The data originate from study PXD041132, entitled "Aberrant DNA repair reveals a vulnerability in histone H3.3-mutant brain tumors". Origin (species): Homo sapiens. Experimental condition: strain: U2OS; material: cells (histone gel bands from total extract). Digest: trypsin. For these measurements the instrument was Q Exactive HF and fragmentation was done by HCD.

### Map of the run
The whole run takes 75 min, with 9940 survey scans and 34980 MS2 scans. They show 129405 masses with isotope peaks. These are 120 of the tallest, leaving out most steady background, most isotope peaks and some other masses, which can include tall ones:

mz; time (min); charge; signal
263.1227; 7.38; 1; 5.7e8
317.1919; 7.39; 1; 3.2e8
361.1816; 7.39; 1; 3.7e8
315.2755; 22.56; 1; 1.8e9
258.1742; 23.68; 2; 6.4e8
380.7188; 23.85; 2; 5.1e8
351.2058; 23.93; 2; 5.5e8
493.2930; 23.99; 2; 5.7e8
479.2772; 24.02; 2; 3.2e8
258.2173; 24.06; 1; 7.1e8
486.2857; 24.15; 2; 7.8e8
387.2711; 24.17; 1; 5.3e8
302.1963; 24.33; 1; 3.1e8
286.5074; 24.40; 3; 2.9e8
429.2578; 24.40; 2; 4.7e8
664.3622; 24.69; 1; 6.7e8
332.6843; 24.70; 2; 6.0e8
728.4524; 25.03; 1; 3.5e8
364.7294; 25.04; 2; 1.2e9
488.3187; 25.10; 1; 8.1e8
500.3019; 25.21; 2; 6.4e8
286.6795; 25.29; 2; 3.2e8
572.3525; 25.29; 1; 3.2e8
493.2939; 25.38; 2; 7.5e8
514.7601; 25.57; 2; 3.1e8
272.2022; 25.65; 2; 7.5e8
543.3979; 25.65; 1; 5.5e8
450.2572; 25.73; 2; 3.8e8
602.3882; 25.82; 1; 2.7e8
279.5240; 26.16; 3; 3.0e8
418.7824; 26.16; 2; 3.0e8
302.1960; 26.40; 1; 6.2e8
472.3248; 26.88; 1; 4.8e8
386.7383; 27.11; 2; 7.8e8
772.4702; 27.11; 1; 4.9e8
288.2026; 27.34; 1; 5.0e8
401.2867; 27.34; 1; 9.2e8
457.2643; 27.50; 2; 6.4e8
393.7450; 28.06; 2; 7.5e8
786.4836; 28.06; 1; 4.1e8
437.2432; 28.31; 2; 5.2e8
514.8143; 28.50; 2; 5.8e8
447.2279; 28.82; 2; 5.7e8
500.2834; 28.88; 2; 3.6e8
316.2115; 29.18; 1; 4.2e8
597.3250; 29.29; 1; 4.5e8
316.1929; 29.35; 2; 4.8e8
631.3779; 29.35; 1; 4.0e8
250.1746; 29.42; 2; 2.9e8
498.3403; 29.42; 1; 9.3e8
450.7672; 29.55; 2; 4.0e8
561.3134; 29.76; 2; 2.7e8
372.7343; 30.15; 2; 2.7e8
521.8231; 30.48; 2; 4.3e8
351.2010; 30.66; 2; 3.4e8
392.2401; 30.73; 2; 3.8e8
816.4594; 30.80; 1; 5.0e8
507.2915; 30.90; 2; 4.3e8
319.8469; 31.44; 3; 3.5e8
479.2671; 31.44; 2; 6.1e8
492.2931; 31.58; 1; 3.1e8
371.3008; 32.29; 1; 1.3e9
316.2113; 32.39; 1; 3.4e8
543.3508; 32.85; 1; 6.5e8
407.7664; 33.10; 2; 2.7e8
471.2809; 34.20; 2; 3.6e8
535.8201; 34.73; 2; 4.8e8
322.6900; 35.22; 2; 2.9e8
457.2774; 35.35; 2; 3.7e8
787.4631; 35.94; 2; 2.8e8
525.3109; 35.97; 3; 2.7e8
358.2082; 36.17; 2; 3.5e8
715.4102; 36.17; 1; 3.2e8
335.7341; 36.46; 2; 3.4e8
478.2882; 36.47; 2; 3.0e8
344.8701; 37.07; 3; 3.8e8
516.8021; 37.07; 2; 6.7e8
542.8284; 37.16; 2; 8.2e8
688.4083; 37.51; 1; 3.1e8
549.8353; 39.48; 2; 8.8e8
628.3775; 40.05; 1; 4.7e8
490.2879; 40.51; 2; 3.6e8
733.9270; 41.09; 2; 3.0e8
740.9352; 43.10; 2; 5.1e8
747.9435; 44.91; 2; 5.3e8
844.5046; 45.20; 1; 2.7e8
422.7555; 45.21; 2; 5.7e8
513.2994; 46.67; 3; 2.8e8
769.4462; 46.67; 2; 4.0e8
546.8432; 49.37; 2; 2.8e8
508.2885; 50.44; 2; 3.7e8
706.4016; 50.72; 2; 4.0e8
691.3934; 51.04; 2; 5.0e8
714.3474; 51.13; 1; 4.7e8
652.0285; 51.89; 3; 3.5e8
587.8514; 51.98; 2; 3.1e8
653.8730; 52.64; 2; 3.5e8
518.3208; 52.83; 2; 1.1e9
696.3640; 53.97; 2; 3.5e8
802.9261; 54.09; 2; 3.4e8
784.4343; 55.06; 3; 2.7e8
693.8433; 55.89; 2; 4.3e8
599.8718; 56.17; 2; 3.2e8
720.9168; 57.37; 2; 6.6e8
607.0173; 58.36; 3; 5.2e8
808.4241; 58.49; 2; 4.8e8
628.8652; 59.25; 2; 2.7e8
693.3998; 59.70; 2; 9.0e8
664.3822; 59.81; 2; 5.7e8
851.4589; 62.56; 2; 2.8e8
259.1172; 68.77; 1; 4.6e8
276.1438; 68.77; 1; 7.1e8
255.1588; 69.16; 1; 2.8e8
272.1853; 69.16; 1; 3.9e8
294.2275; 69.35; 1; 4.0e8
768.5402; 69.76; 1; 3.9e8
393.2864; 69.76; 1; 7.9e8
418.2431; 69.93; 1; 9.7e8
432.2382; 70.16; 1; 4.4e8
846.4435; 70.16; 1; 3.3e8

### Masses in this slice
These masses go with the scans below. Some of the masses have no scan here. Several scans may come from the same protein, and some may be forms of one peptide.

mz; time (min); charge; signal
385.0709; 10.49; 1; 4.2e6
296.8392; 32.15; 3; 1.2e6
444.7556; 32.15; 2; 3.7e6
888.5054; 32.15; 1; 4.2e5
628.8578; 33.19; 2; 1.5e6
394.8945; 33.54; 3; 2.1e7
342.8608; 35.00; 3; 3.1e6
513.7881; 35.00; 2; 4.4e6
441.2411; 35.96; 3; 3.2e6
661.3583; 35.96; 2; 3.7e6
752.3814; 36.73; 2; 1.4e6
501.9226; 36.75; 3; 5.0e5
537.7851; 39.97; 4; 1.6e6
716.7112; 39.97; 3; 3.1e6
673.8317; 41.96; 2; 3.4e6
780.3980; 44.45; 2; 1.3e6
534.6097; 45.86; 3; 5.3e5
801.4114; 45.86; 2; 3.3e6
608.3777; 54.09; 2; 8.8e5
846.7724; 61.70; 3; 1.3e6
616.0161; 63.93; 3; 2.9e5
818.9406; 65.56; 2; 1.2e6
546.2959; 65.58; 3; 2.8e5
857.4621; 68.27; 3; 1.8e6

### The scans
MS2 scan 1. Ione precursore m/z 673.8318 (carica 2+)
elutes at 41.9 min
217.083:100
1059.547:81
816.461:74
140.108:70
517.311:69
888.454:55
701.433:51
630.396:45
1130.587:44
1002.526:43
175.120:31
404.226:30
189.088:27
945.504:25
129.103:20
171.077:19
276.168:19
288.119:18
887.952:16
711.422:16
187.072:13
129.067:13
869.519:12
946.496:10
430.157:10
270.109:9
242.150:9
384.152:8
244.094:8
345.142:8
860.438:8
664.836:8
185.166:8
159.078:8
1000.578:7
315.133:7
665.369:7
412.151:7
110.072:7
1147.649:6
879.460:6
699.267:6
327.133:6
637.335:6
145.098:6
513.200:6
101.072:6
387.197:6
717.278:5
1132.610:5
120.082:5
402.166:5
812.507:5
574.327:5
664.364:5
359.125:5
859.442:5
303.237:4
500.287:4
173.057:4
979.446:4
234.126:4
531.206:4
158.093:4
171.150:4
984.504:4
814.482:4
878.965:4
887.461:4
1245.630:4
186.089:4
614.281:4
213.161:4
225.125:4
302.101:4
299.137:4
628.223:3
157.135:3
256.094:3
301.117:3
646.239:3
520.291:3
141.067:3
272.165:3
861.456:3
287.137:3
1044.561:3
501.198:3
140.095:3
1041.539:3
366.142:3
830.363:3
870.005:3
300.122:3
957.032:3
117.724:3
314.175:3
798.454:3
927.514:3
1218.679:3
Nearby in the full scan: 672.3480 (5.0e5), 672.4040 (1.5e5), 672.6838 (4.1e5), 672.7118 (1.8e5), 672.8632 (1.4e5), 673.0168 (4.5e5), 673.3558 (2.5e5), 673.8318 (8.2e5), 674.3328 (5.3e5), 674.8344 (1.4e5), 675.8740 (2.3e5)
Plausible peptides:
1) TDAGGEDAILQTR 99%
Source protein: Ubiquitin-like-conjugating enzyme ATG3 (ATG3, Q9NT62)
Fragment ions: imm Q (101.072) | int(AG) (129.067) | y1-NH3 (158.093) | int(DA-CO) (159.078) | y1 (175.120) | int(AGG) (186.089) | int(DA) (187.072) | a2 (189.088) | b2 (217.083) | int(LQ) (242.150) | int(DAG) (244.094) | b3-H2O (270.109) | y2 (276.168) | b3 (288.119) | int(DAGG) (301.117) | int(GED) (302.101) | int(AGGE) (315.133) | b4-H2O (327.133) | b4 (345.142) | b5-H2O (384.152) | y3-NH3 (387.197) | b5 (402.166) | y3 (404.226) | y4-NH3 (500.287) | b6-H2O (513.200) | y4 (517.311) | b6 (531.206) | b7-H2O (628.223) | y5 (630.396) | b7 (646.239) | b8-H2O (699.267) | y6 (701.433) | b8 (717.278) | y7-H2O (798.454) | y7 (816.461) | b9 (830.363) | y8 (945.504) | y9 (1002.526) | y10-H2O (1041.539) | y10 (1059.547) | y11 (1130.587)

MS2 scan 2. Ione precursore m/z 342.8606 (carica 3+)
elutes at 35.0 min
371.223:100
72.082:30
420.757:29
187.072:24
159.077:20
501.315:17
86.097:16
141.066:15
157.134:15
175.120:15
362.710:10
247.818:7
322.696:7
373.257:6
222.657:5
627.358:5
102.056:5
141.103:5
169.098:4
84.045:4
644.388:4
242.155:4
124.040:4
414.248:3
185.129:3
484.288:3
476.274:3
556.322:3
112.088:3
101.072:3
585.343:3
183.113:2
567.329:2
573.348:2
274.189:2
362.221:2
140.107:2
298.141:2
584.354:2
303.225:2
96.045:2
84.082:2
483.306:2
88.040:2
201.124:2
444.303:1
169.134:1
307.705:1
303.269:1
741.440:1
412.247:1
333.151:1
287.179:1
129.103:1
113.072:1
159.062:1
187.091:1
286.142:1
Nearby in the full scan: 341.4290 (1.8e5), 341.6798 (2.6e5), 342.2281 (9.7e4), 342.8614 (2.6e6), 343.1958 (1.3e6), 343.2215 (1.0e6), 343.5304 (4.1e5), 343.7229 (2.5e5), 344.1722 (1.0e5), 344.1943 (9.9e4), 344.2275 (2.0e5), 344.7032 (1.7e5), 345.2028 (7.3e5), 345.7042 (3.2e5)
Plausible peptides:
1) GEVPAELRR 99%
Source protein: NSFL1 cofactor p47 (NSFL1C, Q9UNZ2)
Fragment ions: imm V (72.082) | imm E-H2O (84.045) | imm L/I (86.097) | imm E (102.056) | imm R-NH3 (112.088) | int(PA-CO) (141.103) | a2 (159.077) | int(PA) (169.098) | y1 (175.120) | b2 (187.072) | y3^2 (222.657) | y6^3 (247.818) | b3 (286.142) | y4^2 (287.179) | int(PAE) (298.141) | y5^2 (322.696) | y6-H2O^2 (362.221) | y6-NH3^2 (362.710) | y6^2 (371.223) | y7-NH3^2 (412.247) | y7^2 (420.757) | y3 (444.303) | y8-H2O^2 (476.274) | y4-NH3 (556.322) | int(PAELR) (567.329) | y4 (573.348) | y5-NH3 (627.358) | y5 (644.388) | y6 (741.440)

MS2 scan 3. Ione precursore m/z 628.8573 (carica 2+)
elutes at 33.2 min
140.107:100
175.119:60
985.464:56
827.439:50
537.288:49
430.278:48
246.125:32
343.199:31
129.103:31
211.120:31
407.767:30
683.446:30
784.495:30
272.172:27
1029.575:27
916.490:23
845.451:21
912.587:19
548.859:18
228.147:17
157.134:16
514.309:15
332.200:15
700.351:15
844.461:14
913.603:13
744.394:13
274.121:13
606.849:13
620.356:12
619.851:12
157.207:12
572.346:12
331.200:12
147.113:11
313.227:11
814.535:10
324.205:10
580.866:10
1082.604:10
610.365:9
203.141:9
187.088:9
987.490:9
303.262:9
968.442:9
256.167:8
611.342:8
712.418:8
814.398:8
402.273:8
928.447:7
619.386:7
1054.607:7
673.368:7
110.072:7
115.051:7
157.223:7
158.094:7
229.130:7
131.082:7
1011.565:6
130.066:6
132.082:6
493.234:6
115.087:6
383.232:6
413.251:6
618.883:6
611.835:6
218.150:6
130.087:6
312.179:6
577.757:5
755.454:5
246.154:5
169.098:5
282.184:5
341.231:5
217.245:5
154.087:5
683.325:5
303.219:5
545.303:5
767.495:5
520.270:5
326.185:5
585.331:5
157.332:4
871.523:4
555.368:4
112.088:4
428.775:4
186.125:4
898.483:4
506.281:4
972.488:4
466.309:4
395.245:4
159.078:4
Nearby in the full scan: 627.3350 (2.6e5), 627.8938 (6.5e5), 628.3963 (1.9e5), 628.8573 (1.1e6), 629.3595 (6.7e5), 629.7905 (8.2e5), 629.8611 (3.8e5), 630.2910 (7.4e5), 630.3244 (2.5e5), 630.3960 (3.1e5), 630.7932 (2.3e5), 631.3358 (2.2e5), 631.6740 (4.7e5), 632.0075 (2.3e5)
Plausible peptides:
1) ARLATAQDK[Propionyl]AR 90%
Source protein: Activator of basal transcription 1 (ABT1, Q9ULW3)
Fragment ions: imm R-NH3 (112.088) | y1-NH3 (158.094) | y1 (175.119) | b2-NH3 (211.120) | b2 (228.147) | y2-NH3 (229.130) | y2 (246.154) | b3-NH3 (324.205) | b3 (341.231) | b4-NH3 (395.245) | y3-NH3 (413.251) | y3 (430.278) | b9^2 (506.281) | y4 (545.303) | prec-H2O^2 (619.851) | prec-NH3^2 (620.356) | y5 (673.368) | b7 (712.418) | y6 (744.394) | b8 (827.439) | y7 (845.451) | y8-H2O (898.483) | y8 (916.490) | b9 (1011.565) | y9 (1029.575) | a10 (1054.607) | b10 (1082.604)

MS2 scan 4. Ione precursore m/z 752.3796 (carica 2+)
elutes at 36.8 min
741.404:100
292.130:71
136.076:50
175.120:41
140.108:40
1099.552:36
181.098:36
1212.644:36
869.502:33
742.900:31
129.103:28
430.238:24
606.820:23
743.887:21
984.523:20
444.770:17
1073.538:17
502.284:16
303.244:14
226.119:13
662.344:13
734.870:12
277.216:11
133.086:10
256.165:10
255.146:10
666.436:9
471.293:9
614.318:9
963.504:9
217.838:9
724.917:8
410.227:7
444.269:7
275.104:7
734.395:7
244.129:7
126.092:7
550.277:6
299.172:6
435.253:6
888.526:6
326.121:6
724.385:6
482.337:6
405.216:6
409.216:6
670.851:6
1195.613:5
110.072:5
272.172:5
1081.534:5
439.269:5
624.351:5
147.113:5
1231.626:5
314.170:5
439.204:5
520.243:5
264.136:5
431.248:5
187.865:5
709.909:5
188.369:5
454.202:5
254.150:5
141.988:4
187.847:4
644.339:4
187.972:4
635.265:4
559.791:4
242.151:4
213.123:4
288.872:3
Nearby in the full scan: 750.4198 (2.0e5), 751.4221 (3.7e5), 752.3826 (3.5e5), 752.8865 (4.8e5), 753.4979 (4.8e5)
Plausible peptides:
1) YQIDDKPNNQIR 99%
Source protein: Large ribosomal subunit protein mL65 (MRPS30, Q9NP92)
Fragment ions: imm Y (136.076) | y1 (175.120) | int(QI) (242.151) | int(DK) (244.129) | a2 (264.136) | b2-NH3 (275.104) | b2 (292.130) | b3 (405.216) | y7^2 (435.253) | b4 (520.243) | y9^2 (550.277) | y10^2 (606.820) | b5 (635.265) | y5 (644.339) | y11-NH3^2 (662.344) | y11^2 (670.851) | y6-NH3 (724.385) | y6 (741.404) | y7 (869.502) | y8 (984.523) | y9-H2O (1081.534) | y9 (1099.552) | y10-NH3 (1195.613) | y10 (1212.644)

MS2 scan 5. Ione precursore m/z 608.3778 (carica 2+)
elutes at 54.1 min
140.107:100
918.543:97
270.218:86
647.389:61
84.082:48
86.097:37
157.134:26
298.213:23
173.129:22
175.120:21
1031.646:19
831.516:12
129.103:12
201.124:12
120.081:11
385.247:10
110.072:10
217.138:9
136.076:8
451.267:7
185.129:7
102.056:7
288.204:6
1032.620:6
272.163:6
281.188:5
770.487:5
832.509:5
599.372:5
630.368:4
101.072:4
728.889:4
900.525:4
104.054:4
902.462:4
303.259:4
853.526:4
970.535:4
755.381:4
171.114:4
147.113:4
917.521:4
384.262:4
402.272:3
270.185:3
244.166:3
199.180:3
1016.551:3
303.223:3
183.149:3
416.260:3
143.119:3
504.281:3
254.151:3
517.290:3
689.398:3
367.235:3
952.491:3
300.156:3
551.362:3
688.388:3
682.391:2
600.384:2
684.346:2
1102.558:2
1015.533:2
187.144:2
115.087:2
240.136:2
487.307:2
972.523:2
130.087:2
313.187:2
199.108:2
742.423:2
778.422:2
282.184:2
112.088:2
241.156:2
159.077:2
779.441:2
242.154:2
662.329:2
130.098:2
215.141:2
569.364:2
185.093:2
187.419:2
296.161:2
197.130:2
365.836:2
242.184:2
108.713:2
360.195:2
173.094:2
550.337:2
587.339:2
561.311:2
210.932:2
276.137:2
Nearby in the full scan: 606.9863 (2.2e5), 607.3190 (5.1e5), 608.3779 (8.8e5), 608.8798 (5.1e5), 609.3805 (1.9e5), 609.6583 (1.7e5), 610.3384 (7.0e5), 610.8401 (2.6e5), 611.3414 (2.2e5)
Plausible peptides:
1) K[Propionyl]LSK[Propionyl]PVYLR 90%
Source protein: LYR motif-containing protein 1 (LYRM1, O43325)
Fragment ions: imm L/I (86.097) | imm R-NH3 (112.088) | imm Y (136.076) | a1 (157.134) | int(LS-CO) (173.129) | y1 (175.120) | int(PV) (197.130) | int(LS) (201.124) | int(SK[Propionyl]-CO) (244.166) | int(SK[Propionyl]-H2O) (254.151) | a2 (270.218) | int(SK[Propionyl]) (272.163) | b2-NH3 (281.188) | int(K[Propionyl]P) (282.184) | y2 (288.204) | b2 (298.213) | int(PVY) (360.195) | b3-H2O (367.235) | b3 (385.247) | y6^2 (416.260) | y3 (451.267) | y4 (550.337) | b4-H2O (551.362) | b4 (569.364) | prec-H2O^2 (599.372) | y5-NH3 (630.368) | y5 (647.389) | y6 (831.516) | y7-H2O (900.525) | y7 (918.543)

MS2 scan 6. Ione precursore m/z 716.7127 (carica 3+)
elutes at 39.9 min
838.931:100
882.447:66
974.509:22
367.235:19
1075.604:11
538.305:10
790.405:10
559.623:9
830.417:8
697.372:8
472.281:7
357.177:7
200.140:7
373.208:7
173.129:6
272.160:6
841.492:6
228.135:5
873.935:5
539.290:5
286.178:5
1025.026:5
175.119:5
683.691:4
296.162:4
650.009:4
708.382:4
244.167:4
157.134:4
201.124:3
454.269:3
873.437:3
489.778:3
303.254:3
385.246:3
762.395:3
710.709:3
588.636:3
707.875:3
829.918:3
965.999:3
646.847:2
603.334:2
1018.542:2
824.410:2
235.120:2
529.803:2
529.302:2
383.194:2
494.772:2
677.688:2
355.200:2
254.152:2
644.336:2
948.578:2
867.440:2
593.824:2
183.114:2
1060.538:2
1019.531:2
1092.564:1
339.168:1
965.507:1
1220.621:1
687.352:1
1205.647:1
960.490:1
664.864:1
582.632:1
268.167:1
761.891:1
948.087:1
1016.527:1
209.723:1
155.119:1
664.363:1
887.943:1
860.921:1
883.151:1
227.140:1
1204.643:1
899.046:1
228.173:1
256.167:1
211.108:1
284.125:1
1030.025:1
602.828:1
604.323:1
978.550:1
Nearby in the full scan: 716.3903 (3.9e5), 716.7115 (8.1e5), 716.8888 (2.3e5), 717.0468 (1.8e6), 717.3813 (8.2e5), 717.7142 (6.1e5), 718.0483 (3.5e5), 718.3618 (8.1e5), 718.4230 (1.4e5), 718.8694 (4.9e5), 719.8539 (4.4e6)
Plausible peptides:
1) VTK[Propionyl]SPGETSKPRPFAGGGYR 90%
Source protein: NSFL1 cofactor p47 (NSFL1C, Q9UNZ2)
Fragment ions: a2 (173.129) | y1 (175.119) | b2-H2O (183.114) | b2 (201.124) | int(K[Propionyl]S-CO) (244.167) | int(K[Propionyl]S-H2O) (254.152) | int(TK[Propionyl]-H2O) (268.167) | int(K[Propionyl]S) (272.160) | int(PGE) (284.125) | int(TK[Propionyl]) (286.178) | int(TK[Propionyl]S-H2O) (355.200) | b3-H2O (367.235) | int(TK[Propionyl]S) (373.208) | b3 (385.246) | b4-H2O (454.269) | b4 (472.281) | y10^2 (539.290) | y17^3 (588.636) | y11^2 (603.334) | y12^2 (646.847) | y18^3 (650.009) | y19^3 (683.691) | y13^2 (697.372) | prec-H2O^3 (710.709) | y14^2 (761.891) | y15^2 (790.405) | y8 (824.410) | y16-NH3^2 (830.417) | y16^2 (838.931) | y17-H2O^2 (873.437) | y17-NH3^2 (873.935) | y17^2 (882.447) | y18-H2O^2 (965.507) | y18-NH3^2 (965.999) | y18^2 (974.509) | y19-NH3^2 (1016.527) | y19^2 (1025.026) | y10-NH3 (1060.538) | y11 (1205.647)

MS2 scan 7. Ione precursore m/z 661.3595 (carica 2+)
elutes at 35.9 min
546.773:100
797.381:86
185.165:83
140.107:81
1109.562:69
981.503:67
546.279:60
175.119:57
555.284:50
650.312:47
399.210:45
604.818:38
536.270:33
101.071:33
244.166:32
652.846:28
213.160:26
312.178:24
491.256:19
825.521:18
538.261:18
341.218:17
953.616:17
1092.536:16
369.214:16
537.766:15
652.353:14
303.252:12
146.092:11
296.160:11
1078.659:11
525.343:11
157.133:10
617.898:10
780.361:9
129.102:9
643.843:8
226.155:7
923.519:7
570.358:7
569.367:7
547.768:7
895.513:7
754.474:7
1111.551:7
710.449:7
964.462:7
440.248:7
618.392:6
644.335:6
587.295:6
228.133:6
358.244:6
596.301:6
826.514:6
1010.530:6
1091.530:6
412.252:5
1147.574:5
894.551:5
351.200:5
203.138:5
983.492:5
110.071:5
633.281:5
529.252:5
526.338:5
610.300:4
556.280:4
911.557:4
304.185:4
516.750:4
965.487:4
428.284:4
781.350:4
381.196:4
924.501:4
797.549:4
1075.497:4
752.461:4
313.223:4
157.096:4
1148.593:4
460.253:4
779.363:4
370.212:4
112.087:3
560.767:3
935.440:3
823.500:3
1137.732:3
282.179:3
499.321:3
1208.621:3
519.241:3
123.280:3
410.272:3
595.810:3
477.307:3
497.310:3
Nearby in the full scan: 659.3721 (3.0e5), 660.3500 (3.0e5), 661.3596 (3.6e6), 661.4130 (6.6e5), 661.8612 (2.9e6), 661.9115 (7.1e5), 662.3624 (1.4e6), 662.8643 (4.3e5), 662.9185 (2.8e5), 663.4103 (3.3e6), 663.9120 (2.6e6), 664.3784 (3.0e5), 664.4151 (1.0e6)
Plausible peptides:
1) LVQK[Propionyl]FNHSHR 90%
Source protein: NSFL1 cofactor p47 (NSFL1C, Q9UNZ2)
Fragment ions: imm Q (101.071) | imm H (110.071) | imm R-NH3 (112.087) | y1 (175.119) | a2 (185.165) | b2 (213.160) | int(VQ) (228.133) | y2 (312.178) | a3 (313.223) | b3 (341.218) | y3-H2O (381.196) | y3 (399.210) | int(QK[Propionyl]F) (460.253) | y7^2 (491.256) | y4-NH3 (519.241) | b4 (525.343) | y4 (536.270) | y8-H2O^2 (546.279) | y8-NH3^2 (546.773) | y8^2 (555.284) | y9-H2O^2 (595.810) | y9-NH3^2 (596.301) | y9^2 (604.818) | y5-NH3 (633.281) | y5 (650.312) | prec-H2O^2 (652.353) | prec-NH3^2 (652.846) | y6-H2O (779.363) | y6-NH3 (780.361) | y6 (797.381) | a7 (895.513) | b7 (923.519) | y7 (981.503) | y8-NH3 (1092.536) | y8 (1109.562) | y9 (1208.621)

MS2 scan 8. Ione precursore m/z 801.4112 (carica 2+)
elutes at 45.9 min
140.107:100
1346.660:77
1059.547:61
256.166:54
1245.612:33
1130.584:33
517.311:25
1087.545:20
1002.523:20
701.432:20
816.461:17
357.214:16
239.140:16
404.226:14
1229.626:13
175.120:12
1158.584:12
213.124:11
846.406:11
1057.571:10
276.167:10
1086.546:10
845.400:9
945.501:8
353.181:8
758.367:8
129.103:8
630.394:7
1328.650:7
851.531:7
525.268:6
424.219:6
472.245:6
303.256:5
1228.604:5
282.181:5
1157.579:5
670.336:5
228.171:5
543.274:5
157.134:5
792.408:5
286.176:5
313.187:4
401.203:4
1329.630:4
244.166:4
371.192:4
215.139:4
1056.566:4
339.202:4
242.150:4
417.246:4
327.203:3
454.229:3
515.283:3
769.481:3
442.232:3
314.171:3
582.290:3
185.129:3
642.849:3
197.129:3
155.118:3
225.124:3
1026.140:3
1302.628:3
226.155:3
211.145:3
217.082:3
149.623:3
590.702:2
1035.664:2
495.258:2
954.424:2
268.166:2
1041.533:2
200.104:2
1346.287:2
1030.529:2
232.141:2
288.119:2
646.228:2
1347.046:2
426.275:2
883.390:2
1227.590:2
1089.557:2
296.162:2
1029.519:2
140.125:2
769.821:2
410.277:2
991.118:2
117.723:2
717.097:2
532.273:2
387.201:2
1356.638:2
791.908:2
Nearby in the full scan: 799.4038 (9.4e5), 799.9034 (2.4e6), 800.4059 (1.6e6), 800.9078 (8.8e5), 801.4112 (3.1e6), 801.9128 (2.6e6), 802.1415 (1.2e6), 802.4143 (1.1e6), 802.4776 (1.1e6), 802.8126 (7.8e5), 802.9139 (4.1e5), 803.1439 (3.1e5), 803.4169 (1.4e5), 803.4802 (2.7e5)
Against scan 1, this peptide measures about 255.16 Da heavier. Shared peaks include that scan's y4, y5, y6, y7, y8, y9, y10 and y11. Moved by the same mass: scan 1's b2 to 472.245 (b4 here), b3 to 543.274 (b5 here).
Plausible peptides:
1) AK[Propionyl]TDAGGEDAILQTR 90%
Source protein: Ubiquitin-like-conjugating enzyme ATG3 (ATG3, Q9NT62)
Fragment ions: int(AI-CO) (157.134) | y1 (175.120) | int(AI) (185.129) | int(TD) (217.082) | a2 (228.171) | b2-NH3 (239.140) | int(LQ) (242.150) | b2 (256.166) | int(K[Propionyl]T-H2O) (268.166) | y2 (276.167) | int(K[Propionyl]T) (286.176) | int(TDA) (288.119) | b3-H2O (339.202) | b3 (357.214) | y3-NH3 (387.201) | int(K[Propionyl]TD) (401.203) | y3 (404.226) | int(AILQ) (426.275) | b4-H2O (454.229) | b4 (472.245) | a5 (515.283) | y4 (517.311) | b5-H2O (525.268) | b5 (543.274) | b6-H2O (582.290) | y5 (630.394) | y6 (701.432) | prec-H2O^2 (792.408) | y7 (816.461) | b9-H2O (883.390) | y8 (945.501) | b10-H2O (954.424) | y9 (1002.523) | y10-H2O (1041.533) | y10 (1059.547) | y11 (1130.584) | y12-H2O (1227.590) | y12 (1245.612) | y13-H2O (1328.650) | y13-NH3 (1329.630) | y13 (1346.660)

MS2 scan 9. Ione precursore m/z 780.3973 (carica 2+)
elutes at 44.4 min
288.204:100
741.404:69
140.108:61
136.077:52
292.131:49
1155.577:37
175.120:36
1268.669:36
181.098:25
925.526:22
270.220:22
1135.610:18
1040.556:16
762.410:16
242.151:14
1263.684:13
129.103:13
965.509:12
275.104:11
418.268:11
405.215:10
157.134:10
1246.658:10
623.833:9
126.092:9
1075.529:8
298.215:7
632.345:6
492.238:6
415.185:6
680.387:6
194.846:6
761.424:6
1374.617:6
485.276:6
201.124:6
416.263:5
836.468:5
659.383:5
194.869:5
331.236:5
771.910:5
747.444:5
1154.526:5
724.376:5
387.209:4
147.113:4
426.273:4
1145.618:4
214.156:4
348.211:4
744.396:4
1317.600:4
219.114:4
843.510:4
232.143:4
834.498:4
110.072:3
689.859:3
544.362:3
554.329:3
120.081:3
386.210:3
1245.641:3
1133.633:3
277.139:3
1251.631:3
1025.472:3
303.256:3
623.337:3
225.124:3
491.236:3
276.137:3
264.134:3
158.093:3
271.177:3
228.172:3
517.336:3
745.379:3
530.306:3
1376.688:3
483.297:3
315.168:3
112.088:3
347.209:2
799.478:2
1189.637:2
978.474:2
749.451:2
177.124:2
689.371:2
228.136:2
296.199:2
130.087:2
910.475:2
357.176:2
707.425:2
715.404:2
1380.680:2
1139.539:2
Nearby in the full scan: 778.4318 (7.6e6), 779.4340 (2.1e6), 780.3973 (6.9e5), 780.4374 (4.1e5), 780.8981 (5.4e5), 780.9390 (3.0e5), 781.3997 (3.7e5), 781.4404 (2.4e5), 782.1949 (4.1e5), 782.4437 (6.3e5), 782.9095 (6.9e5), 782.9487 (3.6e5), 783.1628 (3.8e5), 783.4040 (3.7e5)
Against scan 4, this peptide measures about 56.04 Da heavier. Recurring here: that scan's b2, b3, y1 and y6. Shifted by that mass: that scan's y7 to 925.526, y8 to 1040.556, y9 to 1155.577, y10 to 1268.669.
Plausible peptides:
1) YQIDDK[Propionyl]PNNQIR 90%
Source protein: Large ribosomal subunit protein mL65 (MRPS30, Q9NP92)
Fragment ions: imm R-NH3 (112.088) | imm Y (136.077) | y1-NH3 (158.093) | y1 (175.120) | int(QI-CO) (214.156) | int(QI) (242.151) | a2 (264.134) | y2-NH3 (271.177) | b2-NH3 (275.104) | y2 (288.204) | b2 (292.131) | int(QID) (357.176) | b3-H2O (387.209) | b3 (405.215) | int(DDK[Propionyl]) (415.185) | y3 (416.263) | y4 (530.306) | y11-H2O^2 (689.859) | y6-NH3 (724.376) | y6 (741.404) | y7 (925.526) | y8 (1040.556) | y9 (1155.577) | y10-NH3 (1251.631) | y10 (1268.669)

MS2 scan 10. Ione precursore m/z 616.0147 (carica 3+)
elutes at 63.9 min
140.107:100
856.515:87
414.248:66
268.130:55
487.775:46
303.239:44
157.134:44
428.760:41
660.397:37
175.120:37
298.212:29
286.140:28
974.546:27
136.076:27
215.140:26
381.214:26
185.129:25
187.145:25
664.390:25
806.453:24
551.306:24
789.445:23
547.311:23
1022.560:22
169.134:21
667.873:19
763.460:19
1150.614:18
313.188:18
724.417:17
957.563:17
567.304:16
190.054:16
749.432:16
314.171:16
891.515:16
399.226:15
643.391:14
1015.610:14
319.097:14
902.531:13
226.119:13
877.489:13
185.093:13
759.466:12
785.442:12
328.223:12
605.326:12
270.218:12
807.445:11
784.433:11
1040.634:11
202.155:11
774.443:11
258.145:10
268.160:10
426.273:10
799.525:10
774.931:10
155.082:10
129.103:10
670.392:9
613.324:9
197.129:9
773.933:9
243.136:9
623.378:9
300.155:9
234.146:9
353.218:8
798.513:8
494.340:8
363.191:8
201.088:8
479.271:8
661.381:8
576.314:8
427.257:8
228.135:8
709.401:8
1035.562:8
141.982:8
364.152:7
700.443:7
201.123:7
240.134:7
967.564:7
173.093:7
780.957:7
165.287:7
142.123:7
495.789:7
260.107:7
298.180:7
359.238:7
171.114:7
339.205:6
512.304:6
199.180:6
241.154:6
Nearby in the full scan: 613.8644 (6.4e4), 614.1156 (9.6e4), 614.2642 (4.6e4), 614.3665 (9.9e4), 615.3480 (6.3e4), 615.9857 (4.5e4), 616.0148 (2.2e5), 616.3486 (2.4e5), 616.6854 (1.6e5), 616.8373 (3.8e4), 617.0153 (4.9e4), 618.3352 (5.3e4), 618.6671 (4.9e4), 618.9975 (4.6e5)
Plausible peptides:
1) ALEVAEYLTPVLK[Propionyl]ESK 85%
Source protein: Ubiquitin-like-conjugating enzyme ATG3 (ATG3, Q9NT62)
Fragment ions: y1-H2O (129.103) | imm Y (136.076) | a2 (157.134) | y3-H2O^2 (173.093) | b2 (185.129) | y2 (234.146) | int(EVA) (300.155) | b3 (314.171) | y3 (363.191) | int(AEY) (364.152) | int(LK[Propionyl]E) (427.257) | y7^2 (428.760) | y4 (547.311) | b6 (613.324) | int(PVLK[Propionyl]E) (623.378) | y5 (660.397) | y6 (759.466) | y7 (856.515) | y8 (957.563)

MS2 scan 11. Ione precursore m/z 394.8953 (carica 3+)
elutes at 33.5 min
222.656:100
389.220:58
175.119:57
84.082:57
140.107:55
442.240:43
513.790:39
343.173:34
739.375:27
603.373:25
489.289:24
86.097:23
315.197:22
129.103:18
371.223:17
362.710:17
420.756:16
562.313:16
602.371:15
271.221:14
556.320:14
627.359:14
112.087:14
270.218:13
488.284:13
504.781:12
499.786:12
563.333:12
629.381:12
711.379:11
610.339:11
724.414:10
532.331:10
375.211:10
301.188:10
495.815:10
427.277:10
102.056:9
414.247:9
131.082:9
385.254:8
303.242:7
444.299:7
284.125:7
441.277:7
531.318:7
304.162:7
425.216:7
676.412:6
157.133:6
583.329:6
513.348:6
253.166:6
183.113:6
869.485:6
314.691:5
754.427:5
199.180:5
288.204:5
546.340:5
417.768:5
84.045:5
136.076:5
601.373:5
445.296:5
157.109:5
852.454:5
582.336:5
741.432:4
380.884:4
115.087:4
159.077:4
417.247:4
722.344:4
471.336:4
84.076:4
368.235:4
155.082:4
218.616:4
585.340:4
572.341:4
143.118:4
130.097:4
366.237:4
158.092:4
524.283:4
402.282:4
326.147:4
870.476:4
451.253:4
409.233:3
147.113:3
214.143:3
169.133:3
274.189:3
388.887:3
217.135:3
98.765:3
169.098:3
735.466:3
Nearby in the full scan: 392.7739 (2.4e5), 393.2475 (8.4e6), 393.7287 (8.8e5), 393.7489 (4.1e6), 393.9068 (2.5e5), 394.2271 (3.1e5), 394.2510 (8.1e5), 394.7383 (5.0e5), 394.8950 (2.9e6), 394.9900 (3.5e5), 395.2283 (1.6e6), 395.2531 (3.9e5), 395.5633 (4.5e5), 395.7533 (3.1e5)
Compared with scan 2, this peptide measures about 156.10 Da heavier. Shared peaks include that scan's y1, y3, y3^2, y6, y6^2 and y7^2. Shifted by that mass: scan 2's b2 to 343.173 (b3 here), b3 to 442.240 (b4 here).
Plausible peptides:
1) RGEVPAELRR 99%
Source protein: NSFL1 cofactor p47 (NSFL1C, Q9UNZ2)
Fragment ions: imm E-H2O (84.045) | imm L/I (86.097) | imm E (102.056) | imm R-NH3 (112.087) | y1-H2O (157.109) | y1-NH3 (158.092) | int(PA) (169.098) | y1 (175.119) | y3-NH3^2 (214.143) | y3^2 (222.656) | b3-NH3 (326.147) | b3 (343.173) | y6-NH3^2 (362.710) | y6^2 (371.223) | prec-H2O^3 (388.887) | prec-NH3^3 (389.220) | a4 (414.247) | y7^2 (420.756) | b4-NH3 (425.216) | y3-NH3 (427.277) | b4 (442.240) | y3 (444.299) | b9^2 (504.781) | y9^2 (513.790) | y4-NH3 (556.320) | a6 (582.336) | b6 (610.339) | y5-NH3 (627.359) | a7 (711.379) | b7-NH3 (722.344) | y6-NH3 (724.414) | b7 (739.375) | y6 (741.432) | b8 (852.454)

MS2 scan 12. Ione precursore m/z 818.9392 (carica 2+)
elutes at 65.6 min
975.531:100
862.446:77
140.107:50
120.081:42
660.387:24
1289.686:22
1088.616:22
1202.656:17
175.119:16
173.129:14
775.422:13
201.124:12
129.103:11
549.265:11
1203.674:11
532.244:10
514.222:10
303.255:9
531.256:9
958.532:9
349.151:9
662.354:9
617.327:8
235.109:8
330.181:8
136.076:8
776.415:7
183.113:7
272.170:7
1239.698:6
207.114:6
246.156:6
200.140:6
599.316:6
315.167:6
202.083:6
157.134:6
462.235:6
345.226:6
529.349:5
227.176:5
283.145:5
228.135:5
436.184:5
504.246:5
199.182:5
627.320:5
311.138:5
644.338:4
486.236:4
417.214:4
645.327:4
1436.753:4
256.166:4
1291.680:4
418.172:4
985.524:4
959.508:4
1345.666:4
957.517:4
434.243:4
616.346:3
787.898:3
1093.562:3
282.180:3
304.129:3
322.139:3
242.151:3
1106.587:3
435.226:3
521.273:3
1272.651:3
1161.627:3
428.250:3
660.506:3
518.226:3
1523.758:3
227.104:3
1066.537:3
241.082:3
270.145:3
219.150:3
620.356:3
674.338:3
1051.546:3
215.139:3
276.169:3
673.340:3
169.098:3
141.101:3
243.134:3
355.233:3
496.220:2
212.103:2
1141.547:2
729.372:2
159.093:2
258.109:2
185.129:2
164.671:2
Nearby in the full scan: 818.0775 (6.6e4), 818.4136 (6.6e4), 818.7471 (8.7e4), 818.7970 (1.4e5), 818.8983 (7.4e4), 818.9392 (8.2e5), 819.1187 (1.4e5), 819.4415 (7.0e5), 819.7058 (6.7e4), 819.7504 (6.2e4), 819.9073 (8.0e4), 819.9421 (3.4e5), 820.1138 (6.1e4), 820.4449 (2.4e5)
Plausible peptides:
1) ISFSNIISDMK[Propionyl]VAR 90%
Source protein: Small ribosomal subunit protein mS31 (MRPS31, Q92665)
Fragment ions: imm F (120.081) | a2 (173.129) | y1 (175.119) | b2-H2O (183.113) | int(II-CO) (199.182) | int(NI-CO) (200.140) | b2 (201.124) | int(SN) (202.083) | int(SF-CO) (207.114) | int(II) (227.176) | int(NI) (228.135) | int(SF) (235.109) | y2 (246.156) | int(SFS-H2O) (304.129) | int(SNI) (315.167) | int(SFS) (322.139) | b3-H2O (330.181) | y3 (345.226) | int(FSN) (349.151) | int(K[Propionyl]VA) (355.233) | b4-H2O (417.214) | int(SNII) (428.250) | b4 (435.226) | int(SFSN) (436.184) | int(FSNI) (462.235) | int(SDMK[Propionyl]) (518.226) | a5 (521.273) | y4 (529.349) | b5-H2O (531.256) | b5-NH3 (532.244) | b5 (549.265) | b6-H2O (644.338) | b6-NH3 (645.327) | y5 (660.387) | b6 (662.354) | y7 (862.446) | y8-H2O (957.517) | y8 (975.531) | y9 (1088.616) | y10 (1202.656) | y11-NH3 (1272.651) | y11 (1289.686) | y12 (1436.753)

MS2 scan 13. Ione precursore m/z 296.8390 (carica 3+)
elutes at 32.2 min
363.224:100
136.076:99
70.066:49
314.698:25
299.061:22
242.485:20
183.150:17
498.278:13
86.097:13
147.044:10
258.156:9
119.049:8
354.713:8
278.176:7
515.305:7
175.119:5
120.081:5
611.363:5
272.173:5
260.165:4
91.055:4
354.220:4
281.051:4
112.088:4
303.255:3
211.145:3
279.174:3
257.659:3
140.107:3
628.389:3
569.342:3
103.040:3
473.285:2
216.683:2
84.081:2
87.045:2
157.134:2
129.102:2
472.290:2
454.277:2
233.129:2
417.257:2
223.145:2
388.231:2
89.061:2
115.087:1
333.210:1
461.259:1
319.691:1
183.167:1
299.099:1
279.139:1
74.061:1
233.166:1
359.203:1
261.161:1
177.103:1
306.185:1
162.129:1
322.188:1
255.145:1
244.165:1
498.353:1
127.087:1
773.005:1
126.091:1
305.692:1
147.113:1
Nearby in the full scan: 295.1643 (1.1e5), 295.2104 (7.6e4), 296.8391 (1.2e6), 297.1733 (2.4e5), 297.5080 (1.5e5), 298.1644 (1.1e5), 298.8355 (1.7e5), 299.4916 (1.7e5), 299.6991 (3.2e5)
Plausible peptides:
1) YPISRPR 99%
Source protein: Hyaluronan and proteoglycan link protein 1 (HAPLN1, P10915)
Fragment ions: imm P (70.066) | imm L/I (86.097) | imm R-NH3 (112.088) | imm Y (136.076) | y1 (175.119) | int(PI-CO) (183.150) | int(PI) (211.145) | a2 (233.129) | y6^3 (242.485) | y2-NH3 (255.145) | y4^2 (258.156) | y2 (272.173) | y5-H2O^2 (305.692) | y5-NH3^2 (306.185) | y5^2 (314.698) | y6-H2O^2 (354.220) | y6-NH3^2 (354.713) | y6^2 (363.224) | int(PISR) (454.277) | y4-NH3 (498.278) | y4 (515.305) | y5-NH3 (611.363) | y5 (628.389)

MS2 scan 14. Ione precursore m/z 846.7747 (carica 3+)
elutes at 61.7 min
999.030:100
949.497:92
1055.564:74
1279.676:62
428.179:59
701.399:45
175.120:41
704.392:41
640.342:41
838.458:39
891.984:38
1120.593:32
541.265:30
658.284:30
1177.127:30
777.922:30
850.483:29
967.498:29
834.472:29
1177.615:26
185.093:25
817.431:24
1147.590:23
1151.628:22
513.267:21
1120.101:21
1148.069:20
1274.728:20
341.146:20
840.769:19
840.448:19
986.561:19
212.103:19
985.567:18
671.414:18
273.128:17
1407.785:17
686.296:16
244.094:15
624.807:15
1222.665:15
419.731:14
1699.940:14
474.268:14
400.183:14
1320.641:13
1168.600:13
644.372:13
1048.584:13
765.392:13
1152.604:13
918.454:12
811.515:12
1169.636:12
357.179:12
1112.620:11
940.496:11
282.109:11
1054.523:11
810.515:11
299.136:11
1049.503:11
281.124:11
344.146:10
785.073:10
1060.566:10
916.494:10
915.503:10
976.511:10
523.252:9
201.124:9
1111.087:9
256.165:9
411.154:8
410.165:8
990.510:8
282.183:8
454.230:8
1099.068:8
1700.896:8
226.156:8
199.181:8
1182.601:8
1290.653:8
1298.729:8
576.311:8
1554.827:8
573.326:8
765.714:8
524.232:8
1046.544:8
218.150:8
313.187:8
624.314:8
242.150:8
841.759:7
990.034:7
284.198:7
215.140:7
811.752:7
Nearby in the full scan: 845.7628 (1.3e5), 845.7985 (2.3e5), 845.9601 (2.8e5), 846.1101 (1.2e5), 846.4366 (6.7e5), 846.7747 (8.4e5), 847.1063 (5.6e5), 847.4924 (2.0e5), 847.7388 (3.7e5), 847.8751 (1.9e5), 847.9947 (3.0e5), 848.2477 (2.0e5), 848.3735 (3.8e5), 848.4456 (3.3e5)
Plausible peptides:
1) SPNELVDDLFKGAK[Propionyl]EHGAVAVER as its M+1 isotope 90%
Source protein: NSFL1 cofactor p47 (NSFL1C, Q9UNZ2)
Fragment ions: y1 (175.120) | b2 (185.093) | int(PN) (212.103) | int(AVA) (242.150) | int(NE) (244.094) | int(AK[Propionyl]) (256.165) | b3-H2O (281.124) | b3-NH3 (282.109) | b3 (299.136) | int(GAK[Propionyl]) (313.187) | int(PNE) (341.146) | int(DDL) (344.146) | int(NEL) (357.179) | a4 (400.183) | b4-H2O (410.165) | b4-NH3 (411.154) | y8^2 (419.731) | b4 (428.179) | int(PNEL) (454.230) | y4 (474.268) | a5 (513.267) | b5-H2O (523.252) | b5-NH3 (524.232) | b5 (541.265) | y5 (573.326) | y10^2 (576.311) | b6 (640.342) | y6 (644.372) | y7 (701.399) | y13^2 (704.392) | y14^2 (777.922) | y22^3 (817.431) | y15^2 (834.472) | y8 (838.458) | prec-H2O^3 (840.448) | prec-NH3^3 (840.769) | y16^2 (891.984) | y17-H2O^2 (940.496) | y17^2 (949.497) | y9 (967.498) | y18-H2O^2 (990.034) | y18-NH3^2 (990.510) | y18^2 (999.030) | y19-H2O^2 (1046.544) | y19^2 (1055.564) | y20-H2O^2 (1111.087) | y20^2 (1120.101) | y10 (1151.628) | y21-NH3^2 (1168.600) | y21^2 (1177.127) | y11 (1222.665) | y12 (1279.676) | y13 (1407.785) | y14 (1554.827)

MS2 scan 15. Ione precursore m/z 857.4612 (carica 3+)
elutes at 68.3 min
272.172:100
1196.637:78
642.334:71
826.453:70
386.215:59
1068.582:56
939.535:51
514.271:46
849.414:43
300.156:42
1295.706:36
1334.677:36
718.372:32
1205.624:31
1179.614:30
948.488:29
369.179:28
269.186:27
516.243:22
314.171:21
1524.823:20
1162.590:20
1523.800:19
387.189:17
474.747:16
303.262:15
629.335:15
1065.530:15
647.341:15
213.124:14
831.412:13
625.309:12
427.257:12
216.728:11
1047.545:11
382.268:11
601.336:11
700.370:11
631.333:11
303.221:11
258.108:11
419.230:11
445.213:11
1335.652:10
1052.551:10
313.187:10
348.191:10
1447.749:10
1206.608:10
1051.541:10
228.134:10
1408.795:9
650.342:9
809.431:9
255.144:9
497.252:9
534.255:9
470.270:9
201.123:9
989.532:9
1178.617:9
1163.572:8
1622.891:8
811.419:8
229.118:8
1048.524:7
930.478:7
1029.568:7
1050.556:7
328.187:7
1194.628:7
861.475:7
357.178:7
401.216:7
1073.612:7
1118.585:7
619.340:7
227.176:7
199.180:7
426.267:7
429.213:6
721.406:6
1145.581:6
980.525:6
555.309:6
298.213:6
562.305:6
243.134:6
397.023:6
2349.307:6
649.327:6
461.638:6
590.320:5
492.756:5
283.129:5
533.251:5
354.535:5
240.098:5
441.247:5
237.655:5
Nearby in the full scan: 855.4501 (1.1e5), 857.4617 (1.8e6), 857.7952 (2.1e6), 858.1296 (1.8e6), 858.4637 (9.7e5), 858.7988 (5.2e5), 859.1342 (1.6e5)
Plausible peptides:
1) DK[Propionyl]SFLAMVVDIVQELK[Propionyl]QQNPR 90%
Source protein: Pyridoxal kinase (PDXK, O00764)
Fragment ions: int(DI-CO) (201.123) | int(VQ) (228.134) | int(DI) (229.118) | int(QE-H2O) (240.098) | int(EL) (243.134) | y2-NH3 (255.144) | int(QE) (258.108) | y2 (272.172) | b2-NH3 (283.129) | int(LK[Propionyl]) (298.213) | b2 (300.156) | int(K[Propionyl]Q) (313.187) | int(VVD) (314.171) | int(VDI) (328.187) | int(SFL) (348.191) | int(VQE) (357.178) | b3-H2O (369.179) | y3 (386.215) | b3 (387.189) | int(K[Propionyl]SF-H2O) (401.216) | int(K[Propionyl]SF) (419.230) | int(ELK[Propionyl]) (427.257) | int(K[Propionyl]QQ) (441.247) | int(MVVD) (445.213) | y7^2 (470.270) | b8^2 (474.747) | y4-NH3 (497.252) | y4 (514.271) | b4-H2O (516.243) | b4 (534.255) | y9-NH3^2 (590.320) | a5 (619.340) | y5-NH3 (625.309) | b5-H2O (629.335) | y5 (642.334) | b5 (647.341) | b6-H2O (700.370) | b6 (718.372) | y6-NH3 (809.431) | y6 (826.453) | b7-H2O (831.412) | b7 (849.414) | y14^2 (861.475) | b8-H2O (930.478) | y7 (939.535) | b8 (948.488) | b9 (1047.545) | y8-H2O (1050.556) | y8-NH3 (1051.541) | y8-NH3+i (1052.551) | y8 (1068.582) | b10 (1162.590) | y9-H2O (1178.617) | y9-NH3 (1179.614) | y9 (1196.637) | y10 (1295.706) | y11 (1408.795) | y12 (1523.800) | y13 (1622.891)

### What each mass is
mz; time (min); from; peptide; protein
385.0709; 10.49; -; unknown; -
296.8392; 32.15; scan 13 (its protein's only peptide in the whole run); YPISRPR; HAPLN1 (rests on one peptide)
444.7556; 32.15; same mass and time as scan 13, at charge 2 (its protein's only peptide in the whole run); YPISRPR; HAPLN1 (rests on one peptide)
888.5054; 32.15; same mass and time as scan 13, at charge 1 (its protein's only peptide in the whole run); YPISRPR; HAPLN1 (rests on one peptide)
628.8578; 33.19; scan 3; ARLATAQDK[Propionyl]AR; ABT1
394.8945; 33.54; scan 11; RGEVPAELRR; NSFL1C
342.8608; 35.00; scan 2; GEVPAELRR; NSFL1C
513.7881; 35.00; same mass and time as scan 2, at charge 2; GEVPAELRR; NSFL1C
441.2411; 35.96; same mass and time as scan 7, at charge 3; LVQK[Propionyl]FNHSHR; NSFL1C
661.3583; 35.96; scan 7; LVQK[Propionyl]FNHSHR; NSFL1C
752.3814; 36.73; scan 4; YQIDDKPNNQIR; MRPS30
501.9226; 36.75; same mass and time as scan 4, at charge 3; YQIDDKPNNQIR; MRPS30
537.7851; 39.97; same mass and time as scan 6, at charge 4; VTK[Propionyl]SPGETSKPRPFAGGGYR; NSFL1C
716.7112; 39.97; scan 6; VTK[Propionyl]SPGETSKPRPFAGGGYR; NSFL1C
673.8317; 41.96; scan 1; TDAGGEDAILQTR; ATG3
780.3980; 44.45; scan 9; YQIDDK[Propionyl]PNNQIR; MRPS30
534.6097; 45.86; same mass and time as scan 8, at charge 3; AK[Propionyl]TDAGGEDAILQTR; ATG3
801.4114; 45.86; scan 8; AK[Propionyl]TDAGGEDAILQTR; ATG3
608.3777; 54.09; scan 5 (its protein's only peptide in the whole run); K[Propionyl]LSK[Propionyl]PVYLR; LYRM1 (rests on one peptide)
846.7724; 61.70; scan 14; SPNELVDDLFKGAK[Propionyl]EHGAVAVER as its M+1 isotope; NSFL1C
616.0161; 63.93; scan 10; ALEVAEYLTPVLK[Propionyl]ESK; ATG3
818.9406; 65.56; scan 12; ISFSNIISDMK[Propionyl]VAR; MRPS31
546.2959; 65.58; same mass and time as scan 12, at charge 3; ISFSNIISDMK[Propionyl]VAR; MRPS31
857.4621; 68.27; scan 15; DK[Propionyl]SFLAMVVDIVQELK[Propionyl]QQNPR; PDXK

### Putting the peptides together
- Scans 1, 8 and 10: 3 peptides of Ubiquitin-like-conjugating enzyme ATG3 (ATG3, Q9NT62). These scans cover residues 12-27 and 184-198 of its 314 residues.
- Scans 2, 6, 7, 11 and 14: 5 peptides of NSFL1 cofactor p47 (NSFL1C, Q9UNZ2). These scans cover residues 114-156, 215-224 and 308-317 of its 370 residues.